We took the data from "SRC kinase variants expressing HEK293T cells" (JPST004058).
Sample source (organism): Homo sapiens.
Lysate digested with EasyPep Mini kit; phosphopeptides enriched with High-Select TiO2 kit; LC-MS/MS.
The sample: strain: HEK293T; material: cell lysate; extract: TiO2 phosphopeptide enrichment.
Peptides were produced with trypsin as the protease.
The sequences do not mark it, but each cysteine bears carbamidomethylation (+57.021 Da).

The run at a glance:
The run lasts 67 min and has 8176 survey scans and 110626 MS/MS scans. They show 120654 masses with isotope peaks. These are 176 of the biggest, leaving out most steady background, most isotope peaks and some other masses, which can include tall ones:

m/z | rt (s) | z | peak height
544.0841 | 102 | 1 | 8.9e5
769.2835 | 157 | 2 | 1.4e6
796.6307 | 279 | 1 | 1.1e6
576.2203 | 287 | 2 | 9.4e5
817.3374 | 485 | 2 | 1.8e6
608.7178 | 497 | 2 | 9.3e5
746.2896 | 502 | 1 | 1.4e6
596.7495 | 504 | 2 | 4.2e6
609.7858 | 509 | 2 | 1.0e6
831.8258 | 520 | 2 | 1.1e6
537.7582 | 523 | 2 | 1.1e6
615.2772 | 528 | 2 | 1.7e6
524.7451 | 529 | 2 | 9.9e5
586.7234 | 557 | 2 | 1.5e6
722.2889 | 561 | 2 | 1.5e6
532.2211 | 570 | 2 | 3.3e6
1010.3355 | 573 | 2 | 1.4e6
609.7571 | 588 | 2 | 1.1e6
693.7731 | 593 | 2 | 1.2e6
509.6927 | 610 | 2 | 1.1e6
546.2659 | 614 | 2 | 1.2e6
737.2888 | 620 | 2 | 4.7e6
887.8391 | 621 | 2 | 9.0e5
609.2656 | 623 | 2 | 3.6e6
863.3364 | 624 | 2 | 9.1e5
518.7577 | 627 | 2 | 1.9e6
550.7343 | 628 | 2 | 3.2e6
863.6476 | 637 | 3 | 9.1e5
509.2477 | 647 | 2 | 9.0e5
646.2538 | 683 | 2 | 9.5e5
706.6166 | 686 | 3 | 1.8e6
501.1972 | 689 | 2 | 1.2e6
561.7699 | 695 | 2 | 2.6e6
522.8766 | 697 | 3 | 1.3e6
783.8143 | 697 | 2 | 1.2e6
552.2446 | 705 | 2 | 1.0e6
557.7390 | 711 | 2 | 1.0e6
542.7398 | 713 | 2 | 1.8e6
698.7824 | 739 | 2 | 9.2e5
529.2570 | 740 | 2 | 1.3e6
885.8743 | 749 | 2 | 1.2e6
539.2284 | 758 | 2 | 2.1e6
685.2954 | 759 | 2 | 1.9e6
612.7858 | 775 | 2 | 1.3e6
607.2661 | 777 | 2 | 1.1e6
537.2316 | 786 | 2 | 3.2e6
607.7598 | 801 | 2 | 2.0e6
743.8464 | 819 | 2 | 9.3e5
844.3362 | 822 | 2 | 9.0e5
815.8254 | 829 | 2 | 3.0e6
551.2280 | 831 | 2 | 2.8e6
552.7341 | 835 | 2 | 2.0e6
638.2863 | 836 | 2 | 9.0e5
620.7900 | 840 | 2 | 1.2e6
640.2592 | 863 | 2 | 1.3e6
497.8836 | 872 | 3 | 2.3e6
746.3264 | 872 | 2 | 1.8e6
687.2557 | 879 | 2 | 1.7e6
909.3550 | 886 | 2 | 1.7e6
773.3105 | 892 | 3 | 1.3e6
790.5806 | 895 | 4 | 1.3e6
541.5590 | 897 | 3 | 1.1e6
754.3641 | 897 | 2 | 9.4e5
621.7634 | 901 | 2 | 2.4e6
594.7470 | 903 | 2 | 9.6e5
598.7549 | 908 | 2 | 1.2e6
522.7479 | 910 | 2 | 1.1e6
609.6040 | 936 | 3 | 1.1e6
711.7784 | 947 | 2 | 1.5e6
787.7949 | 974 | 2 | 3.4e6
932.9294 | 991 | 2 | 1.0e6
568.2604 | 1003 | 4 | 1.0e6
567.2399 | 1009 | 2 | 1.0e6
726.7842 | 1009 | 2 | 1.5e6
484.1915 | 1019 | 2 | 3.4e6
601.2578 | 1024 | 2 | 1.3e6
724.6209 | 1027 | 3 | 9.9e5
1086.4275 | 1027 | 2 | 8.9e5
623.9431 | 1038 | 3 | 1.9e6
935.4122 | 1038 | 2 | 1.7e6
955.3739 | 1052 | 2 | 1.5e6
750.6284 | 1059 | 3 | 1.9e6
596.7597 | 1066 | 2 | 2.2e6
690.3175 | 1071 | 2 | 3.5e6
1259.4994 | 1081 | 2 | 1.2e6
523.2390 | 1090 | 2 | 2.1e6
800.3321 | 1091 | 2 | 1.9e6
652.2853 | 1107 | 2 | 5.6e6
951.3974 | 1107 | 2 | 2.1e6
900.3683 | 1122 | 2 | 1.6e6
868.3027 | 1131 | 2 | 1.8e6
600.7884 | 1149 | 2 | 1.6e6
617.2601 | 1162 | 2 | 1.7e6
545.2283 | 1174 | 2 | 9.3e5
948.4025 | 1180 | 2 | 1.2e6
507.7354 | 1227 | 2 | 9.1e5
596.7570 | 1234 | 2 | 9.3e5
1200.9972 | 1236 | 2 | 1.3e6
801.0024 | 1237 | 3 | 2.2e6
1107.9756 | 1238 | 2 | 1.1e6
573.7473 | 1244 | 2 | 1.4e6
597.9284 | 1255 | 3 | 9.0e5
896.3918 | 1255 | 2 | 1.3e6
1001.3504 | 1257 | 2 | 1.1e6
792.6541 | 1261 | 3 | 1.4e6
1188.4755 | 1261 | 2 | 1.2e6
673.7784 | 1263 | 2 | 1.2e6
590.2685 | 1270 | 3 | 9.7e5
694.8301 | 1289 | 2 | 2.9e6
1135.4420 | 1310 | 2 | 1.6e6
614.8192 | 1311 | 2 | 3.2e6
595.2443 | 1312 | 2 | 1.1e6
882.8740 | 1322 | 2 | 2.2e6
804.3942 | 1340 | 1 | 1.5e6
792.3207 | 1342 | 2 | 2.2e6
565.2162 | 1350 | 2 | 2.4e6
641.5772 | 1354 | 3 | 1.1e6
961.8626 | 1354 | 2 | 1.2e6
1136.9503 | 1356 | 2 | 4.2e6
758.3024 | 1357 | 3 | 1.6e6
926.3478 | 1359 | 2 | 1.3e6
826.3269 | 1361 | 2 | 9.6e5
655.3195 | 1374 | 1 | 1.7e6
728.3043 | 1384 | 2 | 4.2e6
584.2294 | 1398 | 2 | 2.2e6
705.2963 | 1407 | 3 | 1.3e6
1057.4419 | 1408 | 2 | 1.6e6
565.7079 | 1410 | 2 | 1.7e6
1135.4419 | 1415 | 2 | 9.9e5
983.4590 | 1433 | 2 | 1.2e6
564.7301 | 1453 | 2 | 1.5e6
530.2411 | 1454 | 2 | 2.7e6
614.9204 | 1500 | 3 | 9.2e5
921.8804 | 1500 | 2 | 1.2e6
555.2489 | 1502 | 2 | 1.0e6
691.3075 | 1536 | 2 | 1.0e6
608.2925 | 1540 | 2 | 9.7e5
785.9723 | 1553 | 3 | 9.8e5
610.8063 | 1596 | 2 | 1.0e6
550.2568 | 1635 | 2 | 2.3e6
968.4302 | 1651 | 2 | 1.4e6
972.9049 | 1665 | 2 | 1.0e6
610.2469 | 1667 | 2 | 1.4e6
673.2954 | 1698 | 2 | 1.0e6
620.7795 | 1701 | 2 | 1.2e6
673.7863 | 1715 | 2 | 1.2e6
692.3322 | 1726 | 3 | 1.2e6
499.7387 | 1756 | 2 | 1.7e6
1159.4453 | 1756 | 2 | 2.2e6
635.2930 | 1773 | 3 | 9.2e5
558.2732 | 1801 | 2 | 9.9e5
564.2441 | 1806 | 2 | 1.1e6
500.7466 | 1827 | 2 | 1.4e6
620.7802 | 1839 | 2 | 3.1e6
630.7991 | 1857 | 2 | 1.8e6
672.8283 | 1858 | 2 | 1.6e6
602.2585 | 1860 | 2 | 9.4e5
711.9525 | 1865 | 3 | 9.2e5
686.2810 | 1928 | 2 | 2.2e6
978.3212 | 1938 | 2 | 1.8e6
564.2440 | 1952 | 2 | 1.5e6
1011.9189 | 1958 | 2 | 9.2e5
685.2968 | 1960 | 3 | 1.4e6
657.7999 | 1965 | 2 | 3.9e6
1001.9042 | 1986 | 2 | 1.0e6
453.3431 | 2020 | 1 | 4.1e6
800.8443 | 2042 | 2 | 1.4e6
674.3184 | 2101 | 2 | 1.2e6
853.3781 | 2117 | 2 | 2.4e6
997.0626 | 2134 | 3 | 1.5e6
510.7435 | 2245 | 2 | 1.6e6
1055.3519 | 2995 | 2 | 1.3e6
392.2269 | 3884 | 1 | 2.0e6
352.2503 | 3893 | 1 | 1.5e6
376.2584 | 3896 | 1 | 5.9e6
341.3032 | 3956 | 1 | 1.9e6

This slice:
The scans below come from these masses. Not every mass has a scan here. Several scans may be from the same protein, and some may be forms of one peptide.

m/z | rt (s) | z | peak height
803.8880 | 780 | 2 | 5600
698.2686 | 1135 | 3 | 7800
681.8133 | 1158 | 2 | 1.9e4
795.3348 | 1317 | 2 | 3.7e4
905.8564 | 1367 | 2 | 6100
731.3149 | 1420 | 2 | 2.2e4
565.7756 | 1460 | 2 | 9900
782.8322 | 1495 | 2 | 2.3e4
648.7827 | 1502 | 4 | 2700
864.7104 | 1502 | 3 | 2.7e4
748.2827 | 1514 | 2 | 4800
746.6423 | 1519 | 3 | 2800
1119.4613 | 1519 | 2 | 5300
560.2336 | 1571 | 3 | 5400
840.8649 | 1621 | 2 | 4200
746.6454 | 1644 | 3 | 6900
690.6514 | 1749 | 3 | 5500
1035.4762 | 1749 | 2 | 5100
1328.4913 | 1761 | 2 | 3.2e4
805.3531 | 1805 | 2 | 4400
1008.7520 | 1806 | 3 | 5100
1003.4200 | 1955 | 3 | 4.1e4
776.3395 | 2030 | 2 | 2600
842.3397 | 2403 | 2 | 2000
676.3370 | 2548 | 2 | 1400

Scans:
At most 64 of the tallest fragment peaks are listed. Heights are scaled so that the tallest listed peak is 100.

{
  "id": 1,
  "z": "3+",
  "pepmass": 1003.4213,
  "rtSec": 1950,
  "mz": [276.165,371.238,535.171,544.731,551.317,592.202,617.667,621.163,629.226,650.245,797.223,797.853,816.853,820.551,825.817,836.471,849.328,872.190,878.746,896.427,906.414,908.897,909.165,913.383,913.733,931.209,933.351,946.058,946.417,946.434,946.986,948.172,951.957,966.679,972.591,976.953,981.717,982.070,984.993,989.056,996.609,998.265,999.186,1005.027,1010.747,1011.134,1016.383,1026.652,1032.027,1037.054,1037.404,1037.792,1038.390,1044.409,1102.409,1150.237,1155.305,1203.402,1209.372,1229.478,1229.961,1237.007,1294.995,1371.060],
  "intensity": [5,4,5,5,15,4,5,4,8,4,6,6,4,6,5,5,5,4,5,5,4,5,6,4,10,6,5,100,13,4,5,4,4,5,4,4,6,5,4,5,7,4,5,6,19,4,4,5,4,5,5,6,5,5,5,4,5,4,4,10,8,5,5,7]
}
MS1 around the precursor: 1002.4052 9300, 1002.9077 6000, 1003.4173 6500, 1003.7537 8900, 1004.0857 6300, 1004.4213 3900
Peak identities: b6 = 551.32, y24³⁺ = 946.06, y20²⁺ = 1229.48
First choice: TAPPALPTGYDSEEEEESRPMSY(+79.97)DEK - very low; else TAPPALPTGYDSEEEEESRPMS(+79.97)YDEK - very low; else TAPPALPTGYDSEEEEES(+79.97)RPMSYDEK - very low; else TAPPALPTGY(+79.97)DSEEEEESRPMSYDEK - very low
Too few site-determining ions to place the modification firmly.

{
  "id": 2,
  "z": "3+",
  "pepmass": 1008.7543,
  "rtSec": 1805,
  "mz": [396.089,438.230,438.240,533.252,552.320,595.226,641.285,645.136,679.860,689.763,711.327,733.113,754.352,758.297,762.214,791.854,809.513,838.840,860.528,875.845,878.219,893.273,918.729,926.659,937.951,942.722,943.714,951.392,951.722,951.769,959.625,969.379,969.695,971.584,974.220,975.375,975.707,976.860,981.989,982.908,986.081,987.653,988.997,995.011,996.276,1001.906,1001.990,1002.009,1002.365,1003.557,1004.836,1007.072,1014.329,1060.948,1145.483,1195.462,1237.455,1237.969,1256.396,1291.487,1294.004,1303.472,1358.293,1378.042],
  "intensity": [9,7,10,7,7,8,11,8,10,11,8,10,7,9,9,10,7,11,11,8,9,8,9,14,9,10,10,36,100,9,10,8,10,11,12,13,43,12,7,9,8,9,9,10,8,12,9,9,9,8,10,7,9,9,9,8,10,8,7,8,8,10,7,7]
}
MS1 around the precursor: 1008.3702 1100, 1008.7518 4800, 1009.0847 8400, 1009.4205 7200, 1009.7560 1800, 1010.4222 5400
Peak identities: b5 = 438.23, y5 = 641.29, y12²⁺ = 758.30, y20²⁺ = 1237.46, y21²⁺ = 1294.00, y23²⁺ = 1378.04
First choice: TAPPALPTGY(+79.97)DSEEEEESRPM(+15.99)SYDEK - very low; else TAPPALPTGYDSEEEEESRPM(+15.99)SY(+79.97)DEK - very low; else TAPPALPTGYDSEEEEES(+79.97)RPM(+15.99)SYDEK - very low; else TAPPALPTGYDSEEEEESRPM(+15.99)S(+79.97)YDEK - very low
Too few site-determining ions to place the modification firmly.

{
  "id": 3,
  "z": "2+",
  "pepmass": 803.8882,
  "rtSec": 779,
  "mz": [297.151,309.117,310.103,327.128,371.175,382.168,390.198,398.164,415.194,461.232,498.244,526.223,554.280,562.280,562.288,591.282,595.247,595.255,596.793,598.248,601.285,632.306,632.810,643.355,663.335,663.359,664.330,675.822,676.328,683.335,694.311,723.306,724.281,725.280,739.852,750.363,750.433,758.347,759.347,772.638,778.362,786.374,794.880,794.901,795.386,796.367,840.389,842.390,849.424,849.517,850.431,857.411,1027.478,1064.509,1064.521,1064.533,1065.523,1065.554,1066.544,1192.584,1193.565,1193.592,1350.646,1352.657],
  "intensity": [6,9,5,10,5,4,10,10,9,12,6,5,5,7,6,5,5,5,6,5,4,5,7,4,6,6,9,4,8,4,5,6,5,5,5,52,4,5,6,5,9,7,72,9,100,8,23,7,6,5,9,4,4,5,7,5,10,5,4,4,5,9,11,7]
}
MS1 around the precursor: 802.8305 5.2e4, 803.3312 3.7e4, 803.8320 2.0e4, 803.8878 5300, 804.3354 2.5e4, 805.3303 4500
Peak identities: b3-NH3 = 327.13, y3 = 390.20, b4-NH3 = 398.16, b4 = 415.19, y4 = 461.23, b5-NH3 = 526.22, y5 = 562.28, y11²⁺ = 596.79, y12²⁺ = 632.31, y12²⁺ M+1 = 632.81, y6 = 663.34, y13²⁺ = 675.82, y14²⁺ = 739.85, y7 = 750.36, b7 = 758.35, precursor-H2O²⁺ = 794.88, precursor-NH3²⁺ = 795.39, b8-NH3 = 840.39, y8 = 849.42, b8 = 857.41, b10-H2O = 1027.48, y10 = 1064.52, y11 = 1192.58, y13 = 1350.65
First choice: QQSAQSQVSTTAENK - very high

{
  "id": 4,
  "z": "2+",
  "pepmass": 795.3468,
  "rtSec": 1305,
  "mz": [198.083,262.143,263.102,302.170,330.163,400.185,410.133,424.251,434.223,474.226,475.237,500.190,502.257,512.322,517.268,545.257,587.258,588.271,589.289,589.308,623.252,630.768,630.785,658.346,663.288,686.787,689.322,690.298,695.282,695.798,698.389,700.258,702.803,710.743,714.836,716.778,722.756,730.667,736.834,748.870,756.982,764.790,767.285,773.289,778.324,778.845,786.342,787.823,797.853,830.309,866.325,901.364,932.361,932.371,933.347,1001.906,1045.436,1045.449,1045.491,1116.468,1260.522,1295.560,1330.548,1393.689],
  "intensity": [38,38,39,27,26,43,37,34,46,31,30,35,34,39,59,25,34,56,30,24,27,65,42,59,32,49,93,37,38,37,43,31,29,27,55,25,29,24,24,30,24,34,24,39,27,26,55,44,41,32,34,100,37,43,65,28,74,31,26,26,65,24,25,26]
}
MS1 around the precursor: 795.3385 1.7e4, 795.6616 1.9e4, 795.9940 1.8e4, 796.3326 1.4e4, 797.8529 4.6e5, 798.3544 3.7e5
Peak identities: a3 = 302.17, b3 = 330.16, y4 = 474.23, b5 = 545.26, y9²⁺ = 587.26, y5 = 588.27, y10²⁺ = 630.77, b6 = 658.35, y11-NH3²⁺ = 686.79, y6 = 689.32, y11²⁺ = 695.28, precursor-H2O²⁺ = 786.34, b7 = 901.36, y7 = 932.36, y8 = 1045.44, b9 = 1116.47, y10 = 1260.52
First choice: TVESQLY(+79.97)TNPDSR - very high

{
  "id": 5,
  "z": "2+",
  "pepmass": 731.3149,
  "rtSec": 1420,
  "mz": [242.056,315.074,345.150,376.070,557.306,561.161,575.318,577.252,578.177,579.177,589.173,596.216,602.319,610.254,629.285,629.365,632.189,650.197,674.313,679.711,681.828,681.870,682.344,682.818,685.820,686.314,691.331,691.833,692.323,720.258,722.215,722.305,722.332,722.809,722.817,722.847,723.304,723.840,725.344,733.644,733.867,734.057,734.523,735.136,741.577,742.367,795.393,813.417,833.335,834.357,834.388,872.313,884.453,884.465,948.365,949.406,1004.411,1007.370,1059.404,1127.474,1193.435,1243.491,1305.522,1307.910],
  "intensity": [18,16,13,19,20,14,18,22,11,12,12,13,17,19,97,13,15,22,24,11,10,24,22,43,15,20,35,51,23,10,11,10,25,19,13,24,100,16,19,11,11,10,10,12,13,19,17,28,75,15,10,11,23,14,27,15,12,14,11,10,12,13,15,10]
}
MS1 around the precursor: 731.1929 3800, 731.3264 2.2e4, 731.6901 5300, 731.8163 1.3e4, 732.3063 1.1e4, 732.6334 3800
Peak identities: y3-NH3 = 561.16, y3 = 578.18, b5 = 629.29, y4-NH3 = 632.19, y5 = 720.26, precursor-H2O²⁺ = 722.31, precursor-NH3²⁺ = 722.81, b6-NH3 = 725.34, b6 = 742.37, b7-H2O = 795.39, b7 = 813.42, y6 = 833.34, b8 = 884.45, y7 = 948.37, y8-H2O = 1059.40, b9 = 1127.47, y10 = 1305.52
First choice: RLDEDLAAY(+79.97)CR - very high

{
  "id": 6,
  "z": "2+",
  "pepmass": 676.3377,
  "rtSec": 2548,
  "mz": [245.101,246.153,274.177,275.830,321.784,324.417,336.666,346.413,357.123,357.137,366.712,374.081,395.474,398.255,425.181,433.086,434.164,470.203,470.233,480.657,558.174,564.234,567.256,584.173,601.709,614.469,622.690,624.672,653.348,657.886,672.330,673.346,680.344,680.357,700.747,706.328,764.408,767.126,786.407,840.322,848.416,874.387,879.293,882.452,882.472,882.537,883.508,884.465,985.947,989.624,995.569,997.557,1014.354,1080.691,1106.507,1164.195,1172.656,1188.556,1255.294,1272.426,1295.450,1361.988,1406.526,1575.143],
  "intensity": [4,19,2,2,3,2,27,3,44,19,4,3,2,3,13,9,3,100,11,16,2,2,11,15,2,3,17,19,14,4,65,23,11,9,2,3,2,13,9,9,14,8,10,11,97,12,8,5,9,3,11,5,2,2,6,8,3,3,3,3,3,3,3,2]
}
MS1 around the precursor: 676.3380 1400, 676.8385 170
Peak identities: y2 = 246.15, y6²⁺ = 336.67, b2 = 357.12, b3 = 470.20, b4 = 567.26, y6 = 672.33, b5 = 680.34, y8 = 882.47, y9 = 995.57, b9 = 1106.51
First choice: IY(+79.97)IPLPEEAAR - very high

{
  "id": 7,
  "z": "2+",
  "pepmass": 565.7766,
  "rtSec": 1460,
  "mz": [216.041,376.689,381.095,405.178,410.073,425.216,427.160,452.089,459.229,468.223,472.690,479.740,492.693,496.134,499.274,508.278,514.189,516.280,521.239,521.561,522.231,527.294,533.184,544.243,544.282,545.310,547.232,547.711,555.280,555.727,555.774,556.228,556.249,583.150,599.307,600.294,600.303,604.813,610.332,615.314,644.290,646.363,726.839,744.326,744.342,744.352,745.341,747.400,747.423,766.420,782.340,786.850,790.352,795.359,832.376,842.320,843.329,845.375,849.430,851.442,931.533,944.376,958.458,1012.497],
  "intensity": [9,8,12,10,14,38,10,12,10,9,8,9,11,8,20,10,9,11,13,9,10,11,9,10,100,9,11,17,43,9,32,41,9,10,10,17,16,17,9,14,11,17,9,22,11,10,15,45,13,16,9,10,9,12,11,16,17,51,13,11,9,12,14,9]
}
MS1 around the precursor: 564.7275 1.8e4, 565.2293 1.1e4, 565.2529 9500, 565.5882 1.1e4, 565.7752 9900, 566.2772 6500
Peak identities: y8²⁺ = 479.74, y5-H3PO4 = 545.31, y6-H3PO4 = 646.36, y6 = 744.33, y7-H3PO4 = 747.40, y7 = 845.38, y9-H3PO4 = 931.53, y8 = 958.46
First choice: TALTTTISS(+79.97)R - low; else TALTTTIS(+79.97)SR - very low; else TALTTT(+79.97)ISSR - very low
Too few site-determining ions to place the modification firmly.

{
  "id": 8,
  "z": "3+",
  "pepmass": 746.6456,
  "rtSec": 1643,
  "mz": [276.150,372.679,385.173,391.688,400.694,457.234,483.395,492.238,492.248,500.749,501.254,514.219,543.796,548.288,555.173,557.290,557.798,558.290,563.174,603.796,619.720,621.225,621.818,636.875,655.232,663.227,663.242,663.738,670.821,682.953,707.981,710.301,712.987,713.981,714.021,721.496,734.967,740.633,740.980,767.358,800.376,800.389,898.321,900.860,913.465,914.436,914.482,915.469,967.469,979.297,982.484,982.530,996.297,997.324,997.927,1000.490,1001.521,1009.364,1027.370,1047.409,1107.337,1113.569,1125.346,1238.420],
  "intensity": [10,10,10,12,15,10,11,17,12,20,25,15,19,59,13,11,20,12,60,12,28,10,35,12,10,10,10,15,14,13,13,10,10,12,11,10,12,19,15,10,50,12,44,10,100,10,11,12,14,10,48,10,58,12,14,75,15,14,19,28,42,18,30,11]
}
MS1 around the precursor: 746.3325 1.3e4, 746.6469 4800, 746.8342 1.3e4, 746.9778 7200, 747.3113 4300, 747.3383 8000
Peak identities: y2 = 276.15, PAES internal = 385.17, b8-H2O²⁺ = 391.69, b8²⁺ = 400.69, b9²⁺ = 457.23, b10-NH3²⁺ = 492.24, b10²⁺ = 500.75, b10²⁺ M+1 = 501.25, b11-H2O²⁺ = 548.29, b11²⁺ = 557.29, y8²⁺ = 563.17, y9²⁺ = 619.72, b12²⁺ = 621.82, y10²⁺ = 663.23, b13-NH3²⁺ = 670.82, precursor-H3PO4³⁺ = 713.98, precursor-H2O³⁺ = 740.63, precursor-NH3³⁺ = 740.98, b8 = 800.38, y7-H3PO4 = 898.32, b9 = 913.47, b10-H2O = 982.48, y7 = 996.30, b10 = 1000.49, y8-H3PO4 = 1027.37, y8-H2O = 1107.34, b11 = 1113.57, y8 = 1125.35, y9 = 1238.42
First choice: KPAESETGLSLEDS(+79.97)DCYEK - moderate; else KPAESETGLSLEDSDCY(+79.97)EK - very low
Too few site-determining ions to place the modification firmly.

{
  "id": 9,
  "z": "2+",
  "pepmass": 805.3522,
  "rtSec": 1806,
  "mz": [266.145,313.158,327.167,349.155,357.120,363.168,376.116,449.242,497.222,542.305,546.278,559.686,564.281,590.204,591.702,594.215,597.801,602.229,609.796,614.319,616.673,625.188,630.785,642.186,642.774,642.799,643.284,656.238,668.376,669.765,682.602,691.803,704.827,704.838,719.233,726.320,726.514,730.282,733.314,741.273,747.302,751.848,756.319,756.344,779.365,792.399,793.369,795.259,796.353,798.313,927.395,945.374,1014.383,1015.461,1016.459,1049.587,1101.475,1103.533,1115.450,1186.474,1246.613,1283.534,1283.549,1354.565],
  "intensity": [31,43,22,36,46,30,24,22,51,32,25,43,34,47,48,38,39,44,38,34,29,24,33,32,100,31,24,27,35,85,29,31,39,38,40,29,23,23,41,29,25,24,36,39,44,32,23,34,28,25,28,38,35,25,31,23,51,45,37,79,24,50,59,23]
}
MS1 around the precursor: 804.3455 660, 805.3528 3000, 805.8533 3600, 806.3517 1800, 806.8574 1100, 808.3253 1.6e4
Peak identities: b4 = 327.17, y13²⁺ = 726.32, precursor-H2O²⁺ = 796.35, y8 = 1014.38, y9 = 1115.45, y10 = 1186.47, y11 = 1283.53, y12 = 1354.57
First choice: TGPAPATAGFY(+79.97)EYGK - low; else TGPAPATAGFYEY(+79.97)GK - low
Too few site-determining ions to place the modification firmly.

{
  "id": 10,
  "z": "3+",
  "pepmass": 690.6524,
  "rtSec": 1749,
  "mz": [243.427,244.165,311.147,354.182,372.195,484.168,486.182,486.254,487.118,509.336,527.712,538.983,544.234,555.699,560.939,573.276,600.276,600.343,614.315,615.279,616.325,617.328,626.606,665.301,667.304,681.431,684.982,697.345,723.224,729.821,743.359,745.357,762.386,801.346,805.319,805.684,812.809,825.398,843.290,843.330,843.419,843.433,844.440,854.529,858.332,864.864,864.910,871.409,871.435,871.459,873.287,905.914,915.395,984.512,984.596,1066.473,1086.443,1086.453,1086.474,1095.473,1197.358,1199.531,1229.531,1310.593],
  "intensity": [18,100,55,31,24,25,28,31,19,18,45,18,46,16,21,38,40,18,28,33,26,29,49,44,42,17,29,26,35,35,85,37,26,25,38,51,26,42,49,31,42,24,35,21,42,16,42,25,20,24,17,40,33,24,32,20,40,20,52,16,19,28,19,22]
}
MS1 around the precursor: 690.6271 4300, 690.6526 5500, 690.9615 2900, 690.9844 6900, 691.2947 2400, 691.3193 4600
Peak identities: y2 = 244.17, b3-H2O = 354.18, b3 = 372.20, y9²⁺ = 600.28, y5 = 600.34, b5 = 614.32, precursor-NH3³⁺ = 684.98, y6-H2O = 697.35, b6 = 743.36, y7-H2O = 825.40, y7 = 843.42, b7 = 871.41, b8 = 984.51, y8 = 1086.45, y9 = 1199.53
First choice: KNEELEQLY(+79.97)QDQEVPK - very high

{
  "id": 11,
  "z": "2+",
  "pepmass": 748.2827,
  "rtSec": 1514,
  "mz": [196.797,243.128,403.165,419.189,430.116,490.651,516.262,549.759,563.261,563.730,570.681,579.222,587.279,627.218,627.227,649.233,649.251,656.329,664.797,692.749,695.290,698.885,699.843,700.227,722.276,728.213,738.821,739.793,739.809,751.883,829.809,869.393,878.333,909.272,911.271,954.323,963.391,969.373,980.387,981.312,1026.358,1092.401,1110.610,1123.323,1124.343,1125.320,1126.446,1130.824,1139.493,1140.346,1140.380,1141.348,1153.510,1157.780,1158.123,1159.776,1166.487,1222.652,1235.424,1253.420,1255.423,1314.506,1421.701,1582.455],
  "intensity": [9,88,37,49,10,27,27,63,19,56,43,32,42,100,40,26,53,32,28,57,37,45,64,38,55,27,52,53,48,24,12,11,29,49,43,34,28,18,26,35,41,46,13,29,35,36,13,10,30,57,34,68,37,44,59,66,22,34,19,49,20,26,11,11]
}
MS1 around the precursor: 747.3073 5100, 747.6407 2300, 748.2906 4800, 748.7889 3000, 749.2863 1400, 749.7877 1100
Peak identities: ELC internal = 403.17, y3 = 419.19, y8²⁺ = 570.68, y4 = 579.22, b5 = 587.28, y9²⁺ = 627.22, y5-NH3 = 649.23, y6 = 909.27, y8-NH3 = 1123.32, y8 = 1140.35, y8 M+1 = 1141.35, y9-H2O = 1235.42, y9 = 1253.42
First choice: IELCAY(+79.97)SCEDR - very high

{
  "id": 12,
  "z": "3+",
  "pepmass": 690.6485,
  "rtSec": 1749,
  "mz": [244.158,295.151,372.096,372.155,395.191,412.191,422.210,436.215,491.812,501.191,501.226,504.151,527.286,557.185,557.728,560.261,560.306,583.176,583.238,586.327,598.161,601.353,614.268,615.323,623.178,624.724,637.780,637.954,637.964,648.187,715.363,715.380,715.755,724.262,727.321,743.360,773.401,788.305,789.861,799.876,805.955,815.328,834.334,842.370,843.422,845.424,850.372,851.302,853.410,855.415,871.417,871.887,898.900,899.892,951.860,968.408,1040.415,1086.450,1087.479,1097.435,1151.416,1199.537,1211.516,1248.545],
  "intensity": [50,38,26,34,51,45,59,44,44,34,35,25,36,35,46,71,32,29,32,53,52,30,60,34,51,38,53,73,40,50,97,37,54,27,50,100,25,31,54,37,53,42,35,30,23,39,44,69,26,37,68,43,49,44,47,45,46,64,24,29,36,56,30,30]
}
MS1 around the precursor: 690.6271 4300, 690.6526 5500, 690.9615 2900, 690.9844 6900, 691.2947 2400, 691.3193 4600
The same precursor as scan 10 and at about the same time. Shared peaks include that scan's b6, b7, y7, y8 and y9.
Peak identities: y7²⁺ = 422.21, b7²⁺ = 436.22, QDQE internal = 501.19, b4 = 501.23, b9²⁺ = 614.27, y6 = 715.36, b6 = 743.36, y7 = 843.42, b7-H2O = 853.41, b7 = 871.42, y8 = 1086.45, y9 = 1199.54
First choice: KNEELEQLY(+79.97)QDQEVPK - moderate

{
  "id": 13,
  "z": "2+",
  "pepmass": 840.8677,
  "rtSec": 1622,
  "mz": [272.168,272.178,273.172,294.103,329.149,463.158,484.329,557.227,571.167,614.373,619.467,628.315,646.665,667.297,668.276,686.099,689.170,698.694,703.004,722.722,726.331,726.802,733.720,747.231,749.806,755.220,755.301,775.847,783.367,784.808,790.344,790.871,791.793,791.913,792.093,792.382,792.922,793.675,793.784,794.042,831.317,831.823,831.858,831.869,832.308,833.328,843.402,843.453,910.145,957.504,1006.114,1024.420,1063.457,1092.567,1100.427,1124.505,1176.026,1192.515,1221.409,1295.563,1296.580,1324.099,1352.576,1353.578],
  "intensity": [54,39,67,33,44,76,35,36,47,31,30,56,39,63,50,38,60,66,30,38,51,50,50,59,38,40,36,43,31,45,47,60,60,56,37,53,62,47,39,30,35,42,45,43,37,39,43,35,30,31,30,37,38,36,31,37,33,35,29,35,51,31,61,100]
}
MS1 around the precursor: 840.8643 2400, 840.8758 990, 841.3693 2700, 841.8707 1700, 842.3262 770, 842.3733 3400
Peak identities: y2 = 272.17, b3 = 329.15, y4 = 484.33, b7 = 557.23, y13-NH3²⁺ = 668.28, y14²⁺ = 726.33, b9-H3PO4 = 755.30, precursor-H2O²⁺ = 831.86, y8 = 957.50, y9 = 1124.51, y12 = 1295.56, y13 = 1352.58, y13 M+1 = 1353.58
First choice: NDVGGGGS(+79.97)ESQELVPR - moderate; else NDVGGGGSES(+79.97)QELVPR - very low
Too few site-determining ions to place the modification firmly.

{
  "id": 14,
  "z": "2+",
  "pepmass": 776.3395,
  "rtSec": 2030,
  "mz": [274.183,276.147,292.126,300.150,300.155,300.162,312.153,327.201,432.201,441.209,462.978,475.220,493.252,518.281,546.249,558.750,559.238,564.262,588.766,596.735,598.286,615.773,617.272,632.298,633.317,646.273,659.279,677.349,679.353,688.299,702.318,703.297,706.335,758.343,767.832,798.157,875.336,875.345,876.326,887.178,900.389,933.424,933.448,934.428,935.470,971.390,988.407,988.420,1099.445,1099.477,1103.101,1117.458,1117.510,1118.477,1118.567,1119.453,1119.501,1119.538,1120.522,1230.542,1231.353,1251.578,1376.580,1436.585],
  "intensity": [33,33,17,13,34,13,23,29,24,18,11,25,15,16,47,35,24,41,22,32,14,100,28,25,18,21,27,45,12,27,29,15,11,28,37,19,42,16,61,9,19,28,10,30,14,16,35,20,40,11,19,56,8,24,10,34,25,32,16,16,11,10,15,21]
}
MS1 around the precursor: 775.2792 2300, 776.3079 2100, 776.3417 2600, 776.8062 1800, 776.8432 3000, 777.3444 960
Peak identities: y2 = 274.18, b5-H2O = 546.25, y8²⁺ = 559.24, b5 = 564.26, y9²⁺ = 615.77, y5 = 632.30, b6 = 677.35, y10-H2O²⁺ = 688.30, precursor-NH3²⁺ = 767.83, y6 = 875.34, y7-NH3 = 971.39, y7 = 988.42, y8-H2O = 1099.45, y8 = 1117.46, y9 = 1230.54, y10-NH3 = 1376.58
First choice: ASYLEIY(+79.97)NEDVR - very high
Further peaks fit a co-eluting peptide: LGEMWNNLNDSEK, 2+, precursor 775.35. Ions: b3 = 300.16, b5 = 617.27, y8 = 933.42, y9 = 1119.50

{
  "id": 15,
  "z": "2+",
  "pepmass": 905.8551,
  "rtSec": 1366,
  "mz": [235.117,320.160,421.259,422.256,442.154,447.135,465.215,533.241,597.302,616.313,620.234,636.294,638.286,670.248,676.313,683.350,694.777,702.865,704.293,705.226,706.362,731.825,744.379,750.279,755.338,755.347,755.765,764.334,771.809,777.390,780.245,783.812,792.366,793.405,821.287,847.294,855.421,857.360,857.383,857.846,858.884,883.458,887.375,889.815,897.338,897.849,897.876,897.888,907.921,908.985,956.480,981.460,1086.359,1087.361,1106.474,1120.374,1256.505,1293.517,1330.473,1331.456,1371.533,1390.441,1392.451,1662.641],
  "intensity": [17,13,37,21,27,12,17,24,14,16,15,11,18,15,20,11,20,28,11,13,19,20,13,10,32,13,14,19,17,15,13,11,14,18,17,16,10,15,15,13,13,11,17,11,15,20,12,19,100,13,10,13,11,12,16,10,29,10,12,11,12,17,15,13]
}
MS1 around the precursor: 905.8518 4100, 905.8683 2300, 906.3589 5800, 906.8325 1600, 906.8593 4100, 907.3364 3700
Peak identities: b4 = 421.26, y6 = 750.28, precursor-NH3²⁺ = 897.34, y11 = 1390.44
First choice: IAVHPDY(+79.97)QGMGY(+79.97)GSR - very low

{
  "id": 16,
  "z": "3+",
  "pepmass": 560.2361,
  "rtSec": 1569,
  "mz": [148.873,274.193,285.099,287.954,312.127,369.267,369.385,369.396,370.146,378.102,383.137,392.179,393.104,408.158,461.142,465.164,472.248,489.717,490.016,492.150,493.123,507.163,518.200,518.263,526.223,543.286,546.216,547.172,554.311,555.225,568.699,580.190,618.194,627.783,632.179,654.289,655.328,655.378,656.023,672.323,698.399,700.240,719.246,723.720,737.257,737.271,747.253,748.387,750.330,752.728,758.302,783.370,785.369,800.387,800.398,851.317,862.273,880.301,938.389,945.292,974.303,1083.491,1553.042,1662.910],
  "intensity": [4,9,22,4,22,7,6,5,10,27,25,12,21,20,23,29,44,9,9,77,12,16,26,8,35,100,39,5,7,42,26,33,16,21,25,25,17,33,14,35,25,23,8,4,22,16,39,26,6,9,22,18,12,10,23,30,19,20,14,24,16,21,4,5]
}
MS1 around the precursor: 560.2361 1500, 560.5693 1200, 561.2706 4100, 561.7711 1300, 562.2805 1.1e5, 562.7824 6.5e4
Peak identities: y7-NH3²⁺ = 392.18, y4 = 472.25, b3 = 492.15, y5 = 543.29, Y(+79.97)TSW internal = 618.19, y6 = 672.32, b5-H2O = 747.25, y7-NH3 = 783.37, y7 = 800.39, b6-NH3 = 862.27, y9-NH3 = 1083.49
First choice: FY(+79.97)TSWNQEATSHK - moderate; else FYTS(+79.97)WNQEATSHK - very low
Too few site-determining ions to place the modification firmly.

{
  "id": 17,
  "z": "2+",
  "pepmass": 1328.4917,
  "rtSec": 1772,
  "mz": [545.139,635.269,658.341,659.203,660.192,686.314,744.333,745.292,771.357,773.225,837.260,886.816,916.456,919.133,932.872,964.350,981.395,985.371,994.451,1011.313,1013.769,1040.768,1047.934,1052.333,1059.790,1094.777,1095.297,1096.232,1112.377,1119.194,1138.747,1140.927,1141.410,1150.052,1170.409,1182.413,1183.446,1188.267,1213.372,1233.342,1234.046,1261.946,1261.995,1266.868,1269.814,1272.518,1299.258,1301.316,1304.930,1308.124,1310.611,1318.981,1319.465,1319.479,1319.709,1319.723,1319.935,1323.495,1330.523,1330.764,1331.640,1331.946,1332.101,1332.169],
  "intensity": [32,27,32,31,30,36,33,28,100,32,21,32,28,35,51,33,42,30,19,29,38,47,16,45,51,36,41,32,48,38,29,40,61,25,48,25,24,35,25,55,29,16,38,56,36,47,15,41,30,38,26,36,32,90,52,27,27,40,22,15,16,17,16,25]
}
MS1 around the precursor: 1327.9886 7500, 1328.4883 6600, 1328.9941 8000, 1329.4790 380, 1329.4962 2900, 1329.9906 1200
Peak identities: no ion series assigned
First choice: not identified

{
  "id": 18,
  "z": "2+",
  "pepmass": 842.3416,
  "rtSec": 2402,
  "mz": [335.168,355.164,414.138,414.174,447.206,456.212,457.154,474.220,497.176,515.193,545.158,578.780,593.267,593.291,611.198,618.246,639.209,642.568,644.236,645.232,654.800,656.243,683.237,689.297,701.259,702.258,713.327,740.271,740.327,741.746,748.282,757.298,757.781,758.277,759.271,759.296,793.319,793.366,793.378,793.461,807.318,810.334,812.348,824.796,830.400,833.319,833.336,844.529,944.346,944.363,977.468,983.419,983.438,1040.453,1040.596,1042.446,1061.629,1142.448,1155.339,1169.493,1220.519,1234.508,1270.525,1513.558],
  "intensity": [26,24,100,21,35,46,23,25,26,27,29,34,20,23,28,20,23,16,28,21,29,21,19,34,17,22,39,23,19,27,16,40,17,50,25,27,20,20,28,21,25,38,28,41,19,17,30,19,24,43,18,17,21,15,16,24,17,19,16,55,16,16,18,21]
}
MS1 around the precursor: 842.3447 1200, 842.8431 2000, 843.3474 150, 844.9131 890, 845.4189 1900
Peak identities: b3 = 414.14, b4-H2O = 497.18, b4 = 515.19, y5 = 593.27, b5 = 644.24, b6-H2O = 683.24, b6 = 701.26, b7-H2O = 740.27, y6 = 740.33, y12-H2O²⁺ = 748.28, y12²⁺ = 757.30, b7 = 758.28, precursor-H3PO4²⁺ = 793.37, precursor-H2O²⁺ = 833.34, b8 = 944.36, y8 = 983.44, y9 = 1040.45, y10 = 1169.49, y11 = 1270.53, y12 = 1513.56
First choice: AVY(+79.97)TEGGWFEEGMK - very high

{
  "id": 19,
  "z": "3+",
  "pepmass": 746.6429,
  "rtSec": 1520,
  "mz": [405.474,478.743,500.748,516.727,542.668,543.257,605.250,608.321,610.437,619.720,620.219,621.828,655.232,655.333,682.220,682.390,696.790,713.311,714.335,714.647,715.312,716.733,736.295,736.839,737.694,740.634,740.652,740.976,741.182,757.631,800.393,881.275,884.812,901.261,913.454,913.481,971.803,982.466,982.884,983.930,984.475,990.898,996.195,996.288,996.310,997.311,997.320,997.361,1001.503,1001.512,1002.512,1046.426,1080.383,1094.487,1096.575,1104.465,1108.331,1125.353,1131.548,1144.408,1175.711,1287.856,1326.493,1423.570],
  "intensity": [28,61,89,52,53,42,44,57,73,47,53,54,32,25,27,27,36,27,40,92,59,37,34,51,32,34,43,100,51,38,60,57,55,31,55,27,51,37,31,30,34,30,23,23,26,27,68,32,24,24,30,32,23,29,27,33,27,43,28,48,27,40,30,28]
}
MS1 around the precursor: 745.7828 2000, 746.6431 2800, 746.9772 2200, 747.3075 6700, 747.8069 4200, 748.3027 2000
Peak identities: b10²⁺ = 500.75, y9²⁺ = 619.72, y9²⁺ M+1 = 620.22, b12²⁺ = 621.83, b14-NH3²⁺ = 714.34, precursor-H2O³⁺ = 740.63, precursor-NH3³⁺ = 740.98, b8 = 800.39, y6 = 881.28, b9 = 913.45, b10-H2O = 982.47, y7 = 996.31, y7 M+1 = 997.31, b18²⁺ = 1046.43, b11-NH3 = 1096.58, y8-NH3 = 1108.33, y8 = 1125.35
First choice: KPAESETGLSLEDSDCY(+79.97)EK - high

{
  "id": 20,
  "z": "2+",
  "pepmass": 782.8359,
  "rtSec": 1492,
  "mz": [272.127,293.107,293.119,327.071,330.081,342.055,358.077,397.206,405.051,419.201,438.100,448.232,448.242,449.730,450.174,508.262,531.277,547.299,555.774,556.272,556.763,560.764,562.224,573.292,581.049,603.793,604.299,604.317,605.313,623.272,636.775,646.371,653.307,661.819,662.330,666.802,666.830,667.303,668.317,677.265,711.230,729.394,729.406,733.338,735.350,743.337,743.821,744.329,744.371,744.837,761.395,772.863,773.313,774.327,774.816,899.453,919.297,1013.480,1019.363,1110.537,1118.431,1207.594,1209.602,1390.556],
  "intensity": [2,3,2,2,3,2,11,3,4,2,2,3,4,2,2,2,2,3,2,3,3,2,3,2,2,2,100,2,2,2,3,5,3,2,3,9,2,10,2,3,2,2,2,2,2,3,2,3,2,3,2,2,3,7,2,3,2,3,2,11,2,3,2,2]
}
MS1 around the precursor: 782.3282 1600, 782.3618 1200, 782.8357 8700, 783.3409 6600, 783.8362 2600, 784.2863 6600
Peak identities: a2 = 330.08, b2 = 358.08, b3-NH3 = 438.10, y4 = 448.23, y8²⁺ = 449.73, y5 = 547.30, y10²⁺ = 555.77, y10²⁺ M+1 = 556.27, PPDHD internal = 562.22, y11²⁺ = 604.30, y6 = 646.37, y7-NH3 = 744.37, y7 = 761.40, precursor-NH3²⁺ = 774.33, b7 = 919.30, y9 = 1013.48, y10 = 1110.54, y11 = 1207.59, b12 = 1390.56
First choice: Y(+79.97)NPPDHDVVAMAR - very high

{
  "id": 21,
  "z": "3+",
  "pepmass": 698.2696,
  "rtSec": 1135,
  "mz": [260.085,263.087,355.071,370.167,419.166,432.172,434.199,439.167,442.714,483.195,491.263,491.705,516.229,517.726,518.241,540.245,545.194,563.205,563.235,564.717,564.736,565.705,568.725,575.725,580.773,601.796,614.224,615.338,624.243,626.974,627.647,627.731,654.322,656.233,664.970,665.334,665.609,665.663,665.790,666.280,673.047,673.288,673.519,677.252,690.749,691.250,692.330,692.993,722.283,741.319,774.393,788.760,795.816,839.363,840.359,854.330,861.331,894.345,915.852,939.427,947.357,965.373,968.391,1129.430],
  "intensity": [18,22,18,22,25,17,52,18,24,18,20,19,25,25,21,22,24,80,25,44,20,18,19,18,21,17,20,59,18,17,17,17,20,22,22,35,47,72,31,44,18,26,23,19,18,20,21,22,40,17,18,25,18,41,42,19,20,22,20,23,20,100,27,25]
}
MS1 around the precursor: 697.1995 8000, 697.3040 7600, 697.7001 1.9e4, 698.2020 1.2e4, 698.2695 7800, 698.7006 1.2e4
Peak identities: b7-H3PO4²⁺ = 370.17, b7²⁺ = 419.17, b9-H3PO4²⁺ = 434.20, b9²⁺ = 483.20, b10²⁺ = 563.21, y9²⁺ = 564.72, y5 = 615.34, b11²⁺ = 627.73, b12²⁺ = 656.23, precursor-H3PO4³⁺ = 665.61, y12-H2O²⁺ = 677.25, b13-H3PO4²⁺ = 690.75, b13-H3PO4²⁺ M+1 = 691.25, b6 = 722.28, b15-H3PO4²⁺ = 795.82, y7 = 839.36, y7 M+1 = 840.36, b8 = 894.35, b9-H2O = 947.36, b9 = 965.37, y8 = 968.39
First choice: TRGT(+79.97)PEDGACEGS(+79.97)PLEEK - moderate; else T(+79.97)RGTPEDGACEGS(+79.97)PLEEK - very low
Too few site-determining ions to place the modification firmly.

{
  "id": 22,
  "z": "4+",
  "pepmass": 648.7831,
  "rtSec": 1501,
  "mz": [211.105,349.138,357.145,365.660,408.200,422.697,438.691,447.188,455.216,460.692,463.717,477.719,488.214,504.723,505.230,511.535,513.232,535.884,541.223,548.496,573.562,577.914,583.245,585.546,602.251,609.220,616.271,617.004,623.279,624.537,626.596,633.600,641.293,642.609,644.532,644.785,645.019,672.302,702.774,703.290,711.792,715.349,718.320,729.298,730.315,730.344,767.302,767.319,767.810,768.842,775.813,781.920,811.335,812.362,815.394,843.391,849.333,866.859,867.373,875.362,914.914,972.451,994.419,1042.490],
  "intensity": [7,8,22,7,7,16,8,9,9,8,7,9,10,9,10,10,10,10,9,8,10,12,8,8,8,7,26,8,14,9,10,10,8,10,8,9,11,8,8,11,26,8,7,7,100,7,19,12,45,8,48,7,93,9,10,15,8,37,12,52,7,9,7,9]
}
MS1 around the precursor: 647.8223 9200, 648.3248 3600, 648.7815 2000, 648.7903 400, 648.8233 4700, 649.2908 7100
Peak identities: b6-NH3²⁺ = 357.15, b6²⁺ = 365.66, b8-NH3²⁺ = 477.72, b4 = 488.21, b9-NH3²⁺ = 513.23, y12³⁺ = 541.22, b5 = 616.27, b11-H2O²⁺ = 641.29, precursor-NH3⁴⁺ = 644.53, precursor-NH3⁴⁺ M+1 = 644.79, y10-H2O²⁺ = 702.77, y10²⁺ = 711.79, b6 = 730.32, y11-NH3²⁺ = 767.30, y11²⁺ = 775.81, y12²⁺ = 811.34, b7 = 843.39, y13-NH3²⁺ = 866.86, y13²⁺ = 875.36, b9 = 1042.49
First choice: DRDTQNLQAQEEEREFY(+79.97)NAR - high

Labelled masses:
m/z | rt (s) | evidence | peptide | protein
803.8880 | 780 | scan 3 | QQSAQSQVSTTAENK | NAT10
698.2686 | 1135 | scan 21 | TRGT(+79.97)PEDGACEGS(+79.97)PLEEK (site uncertain) | RBM20
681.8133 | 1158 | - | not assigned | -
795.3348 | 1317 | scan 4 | TVESQLY(+79.97)TNPDSR | DOCK4
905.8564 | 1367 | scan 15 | IAVHPDY(+79.97)QGMGY(+79.97)GSR (only a guess) | NAT10, if the peptide is right
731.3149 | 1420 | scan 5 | RLDEDLAAY(+79.97)CR | CNP
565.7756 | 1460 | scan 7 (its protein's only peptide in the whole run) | TALTTTISS(+79.97)R (site uncertain) | MRI1 (rests on one peptide)
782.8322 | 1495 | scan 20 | Y(+79.97)NPPDHDVVAMAR | BRD2
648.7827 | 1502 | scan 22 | DRDTQNLQAQEEEREFY(+79.97)NAR | SNIP1
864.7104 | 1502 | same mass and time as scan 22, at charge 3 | DRDTQNLQAQEEEREFY(+79.97)NAR | SNIP1
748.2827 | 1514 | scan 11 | IELCAY(+79.97)SCEDR | N4BP2
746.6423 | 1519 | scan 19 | KPAESETGLSLEDSDCY(+79.97)EK | RBM20
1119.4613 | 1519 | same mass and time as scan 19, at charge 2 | KPAESETGLSLEDSDCY(+79.97)EK | RBM20
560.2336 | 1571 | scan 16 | FY(+79.97)TSWNQEATSHK (site uncertain) | SACS
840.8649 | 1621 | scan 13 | NDVGGGGS(+79.97)ESQELVPR (site uncertain) | SNIP1
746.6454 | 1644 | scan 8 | KPAESETGLSLEDS(+79.97)DCYEK (site uncertain) | RBM20
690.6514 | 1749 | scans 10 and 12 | KNEELEQLY(+79.97)QDQEVPK | PNPO
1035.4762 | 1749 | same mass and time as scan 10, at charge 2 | KNEELEQLY(+79.97)QDQEVPK | PNPO
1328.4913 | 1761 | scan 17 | not assigned | -
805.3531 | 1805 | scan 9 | TGPAPATAGFY(+79.97)EYGK (site uncertain) | RBM20
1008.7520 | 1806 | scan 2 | TAPPALPTGY(+79.97)DSEEEEESRPM(+15.99)SYDEK (only a guess) | BRD2, if the peptide is right
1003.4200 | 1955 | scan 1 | TAPPALPTGYDSEEEEESRPMSY(+79.97)DEK (only a guess) | BRD2, if the peptide is right
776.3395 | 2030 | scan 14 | ASYLEIY(+79.97)NEDVR | KIF17
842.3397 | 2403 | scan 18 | AVY(+79.97)TEGGWFEEGMK | L3MBTL2
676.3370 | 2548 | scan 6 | IY(+79.97)IPLPEEAAR | VPS4A

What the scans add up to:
- Scans 8, 9, 19 and 21: 3 peptides of RNA-binding protein 20 (RBM20, Q5T481). These scans cover residues 219-233, 1009-1027 and 1068-1085 of its 1227 residues.
- Scans 13 and 22: 2 peptides of Smad nuclear-interacting protein 1 (SNIP1, Q8TAD8). These scans cover residues 166-185 and 193-208 of its 396 residues.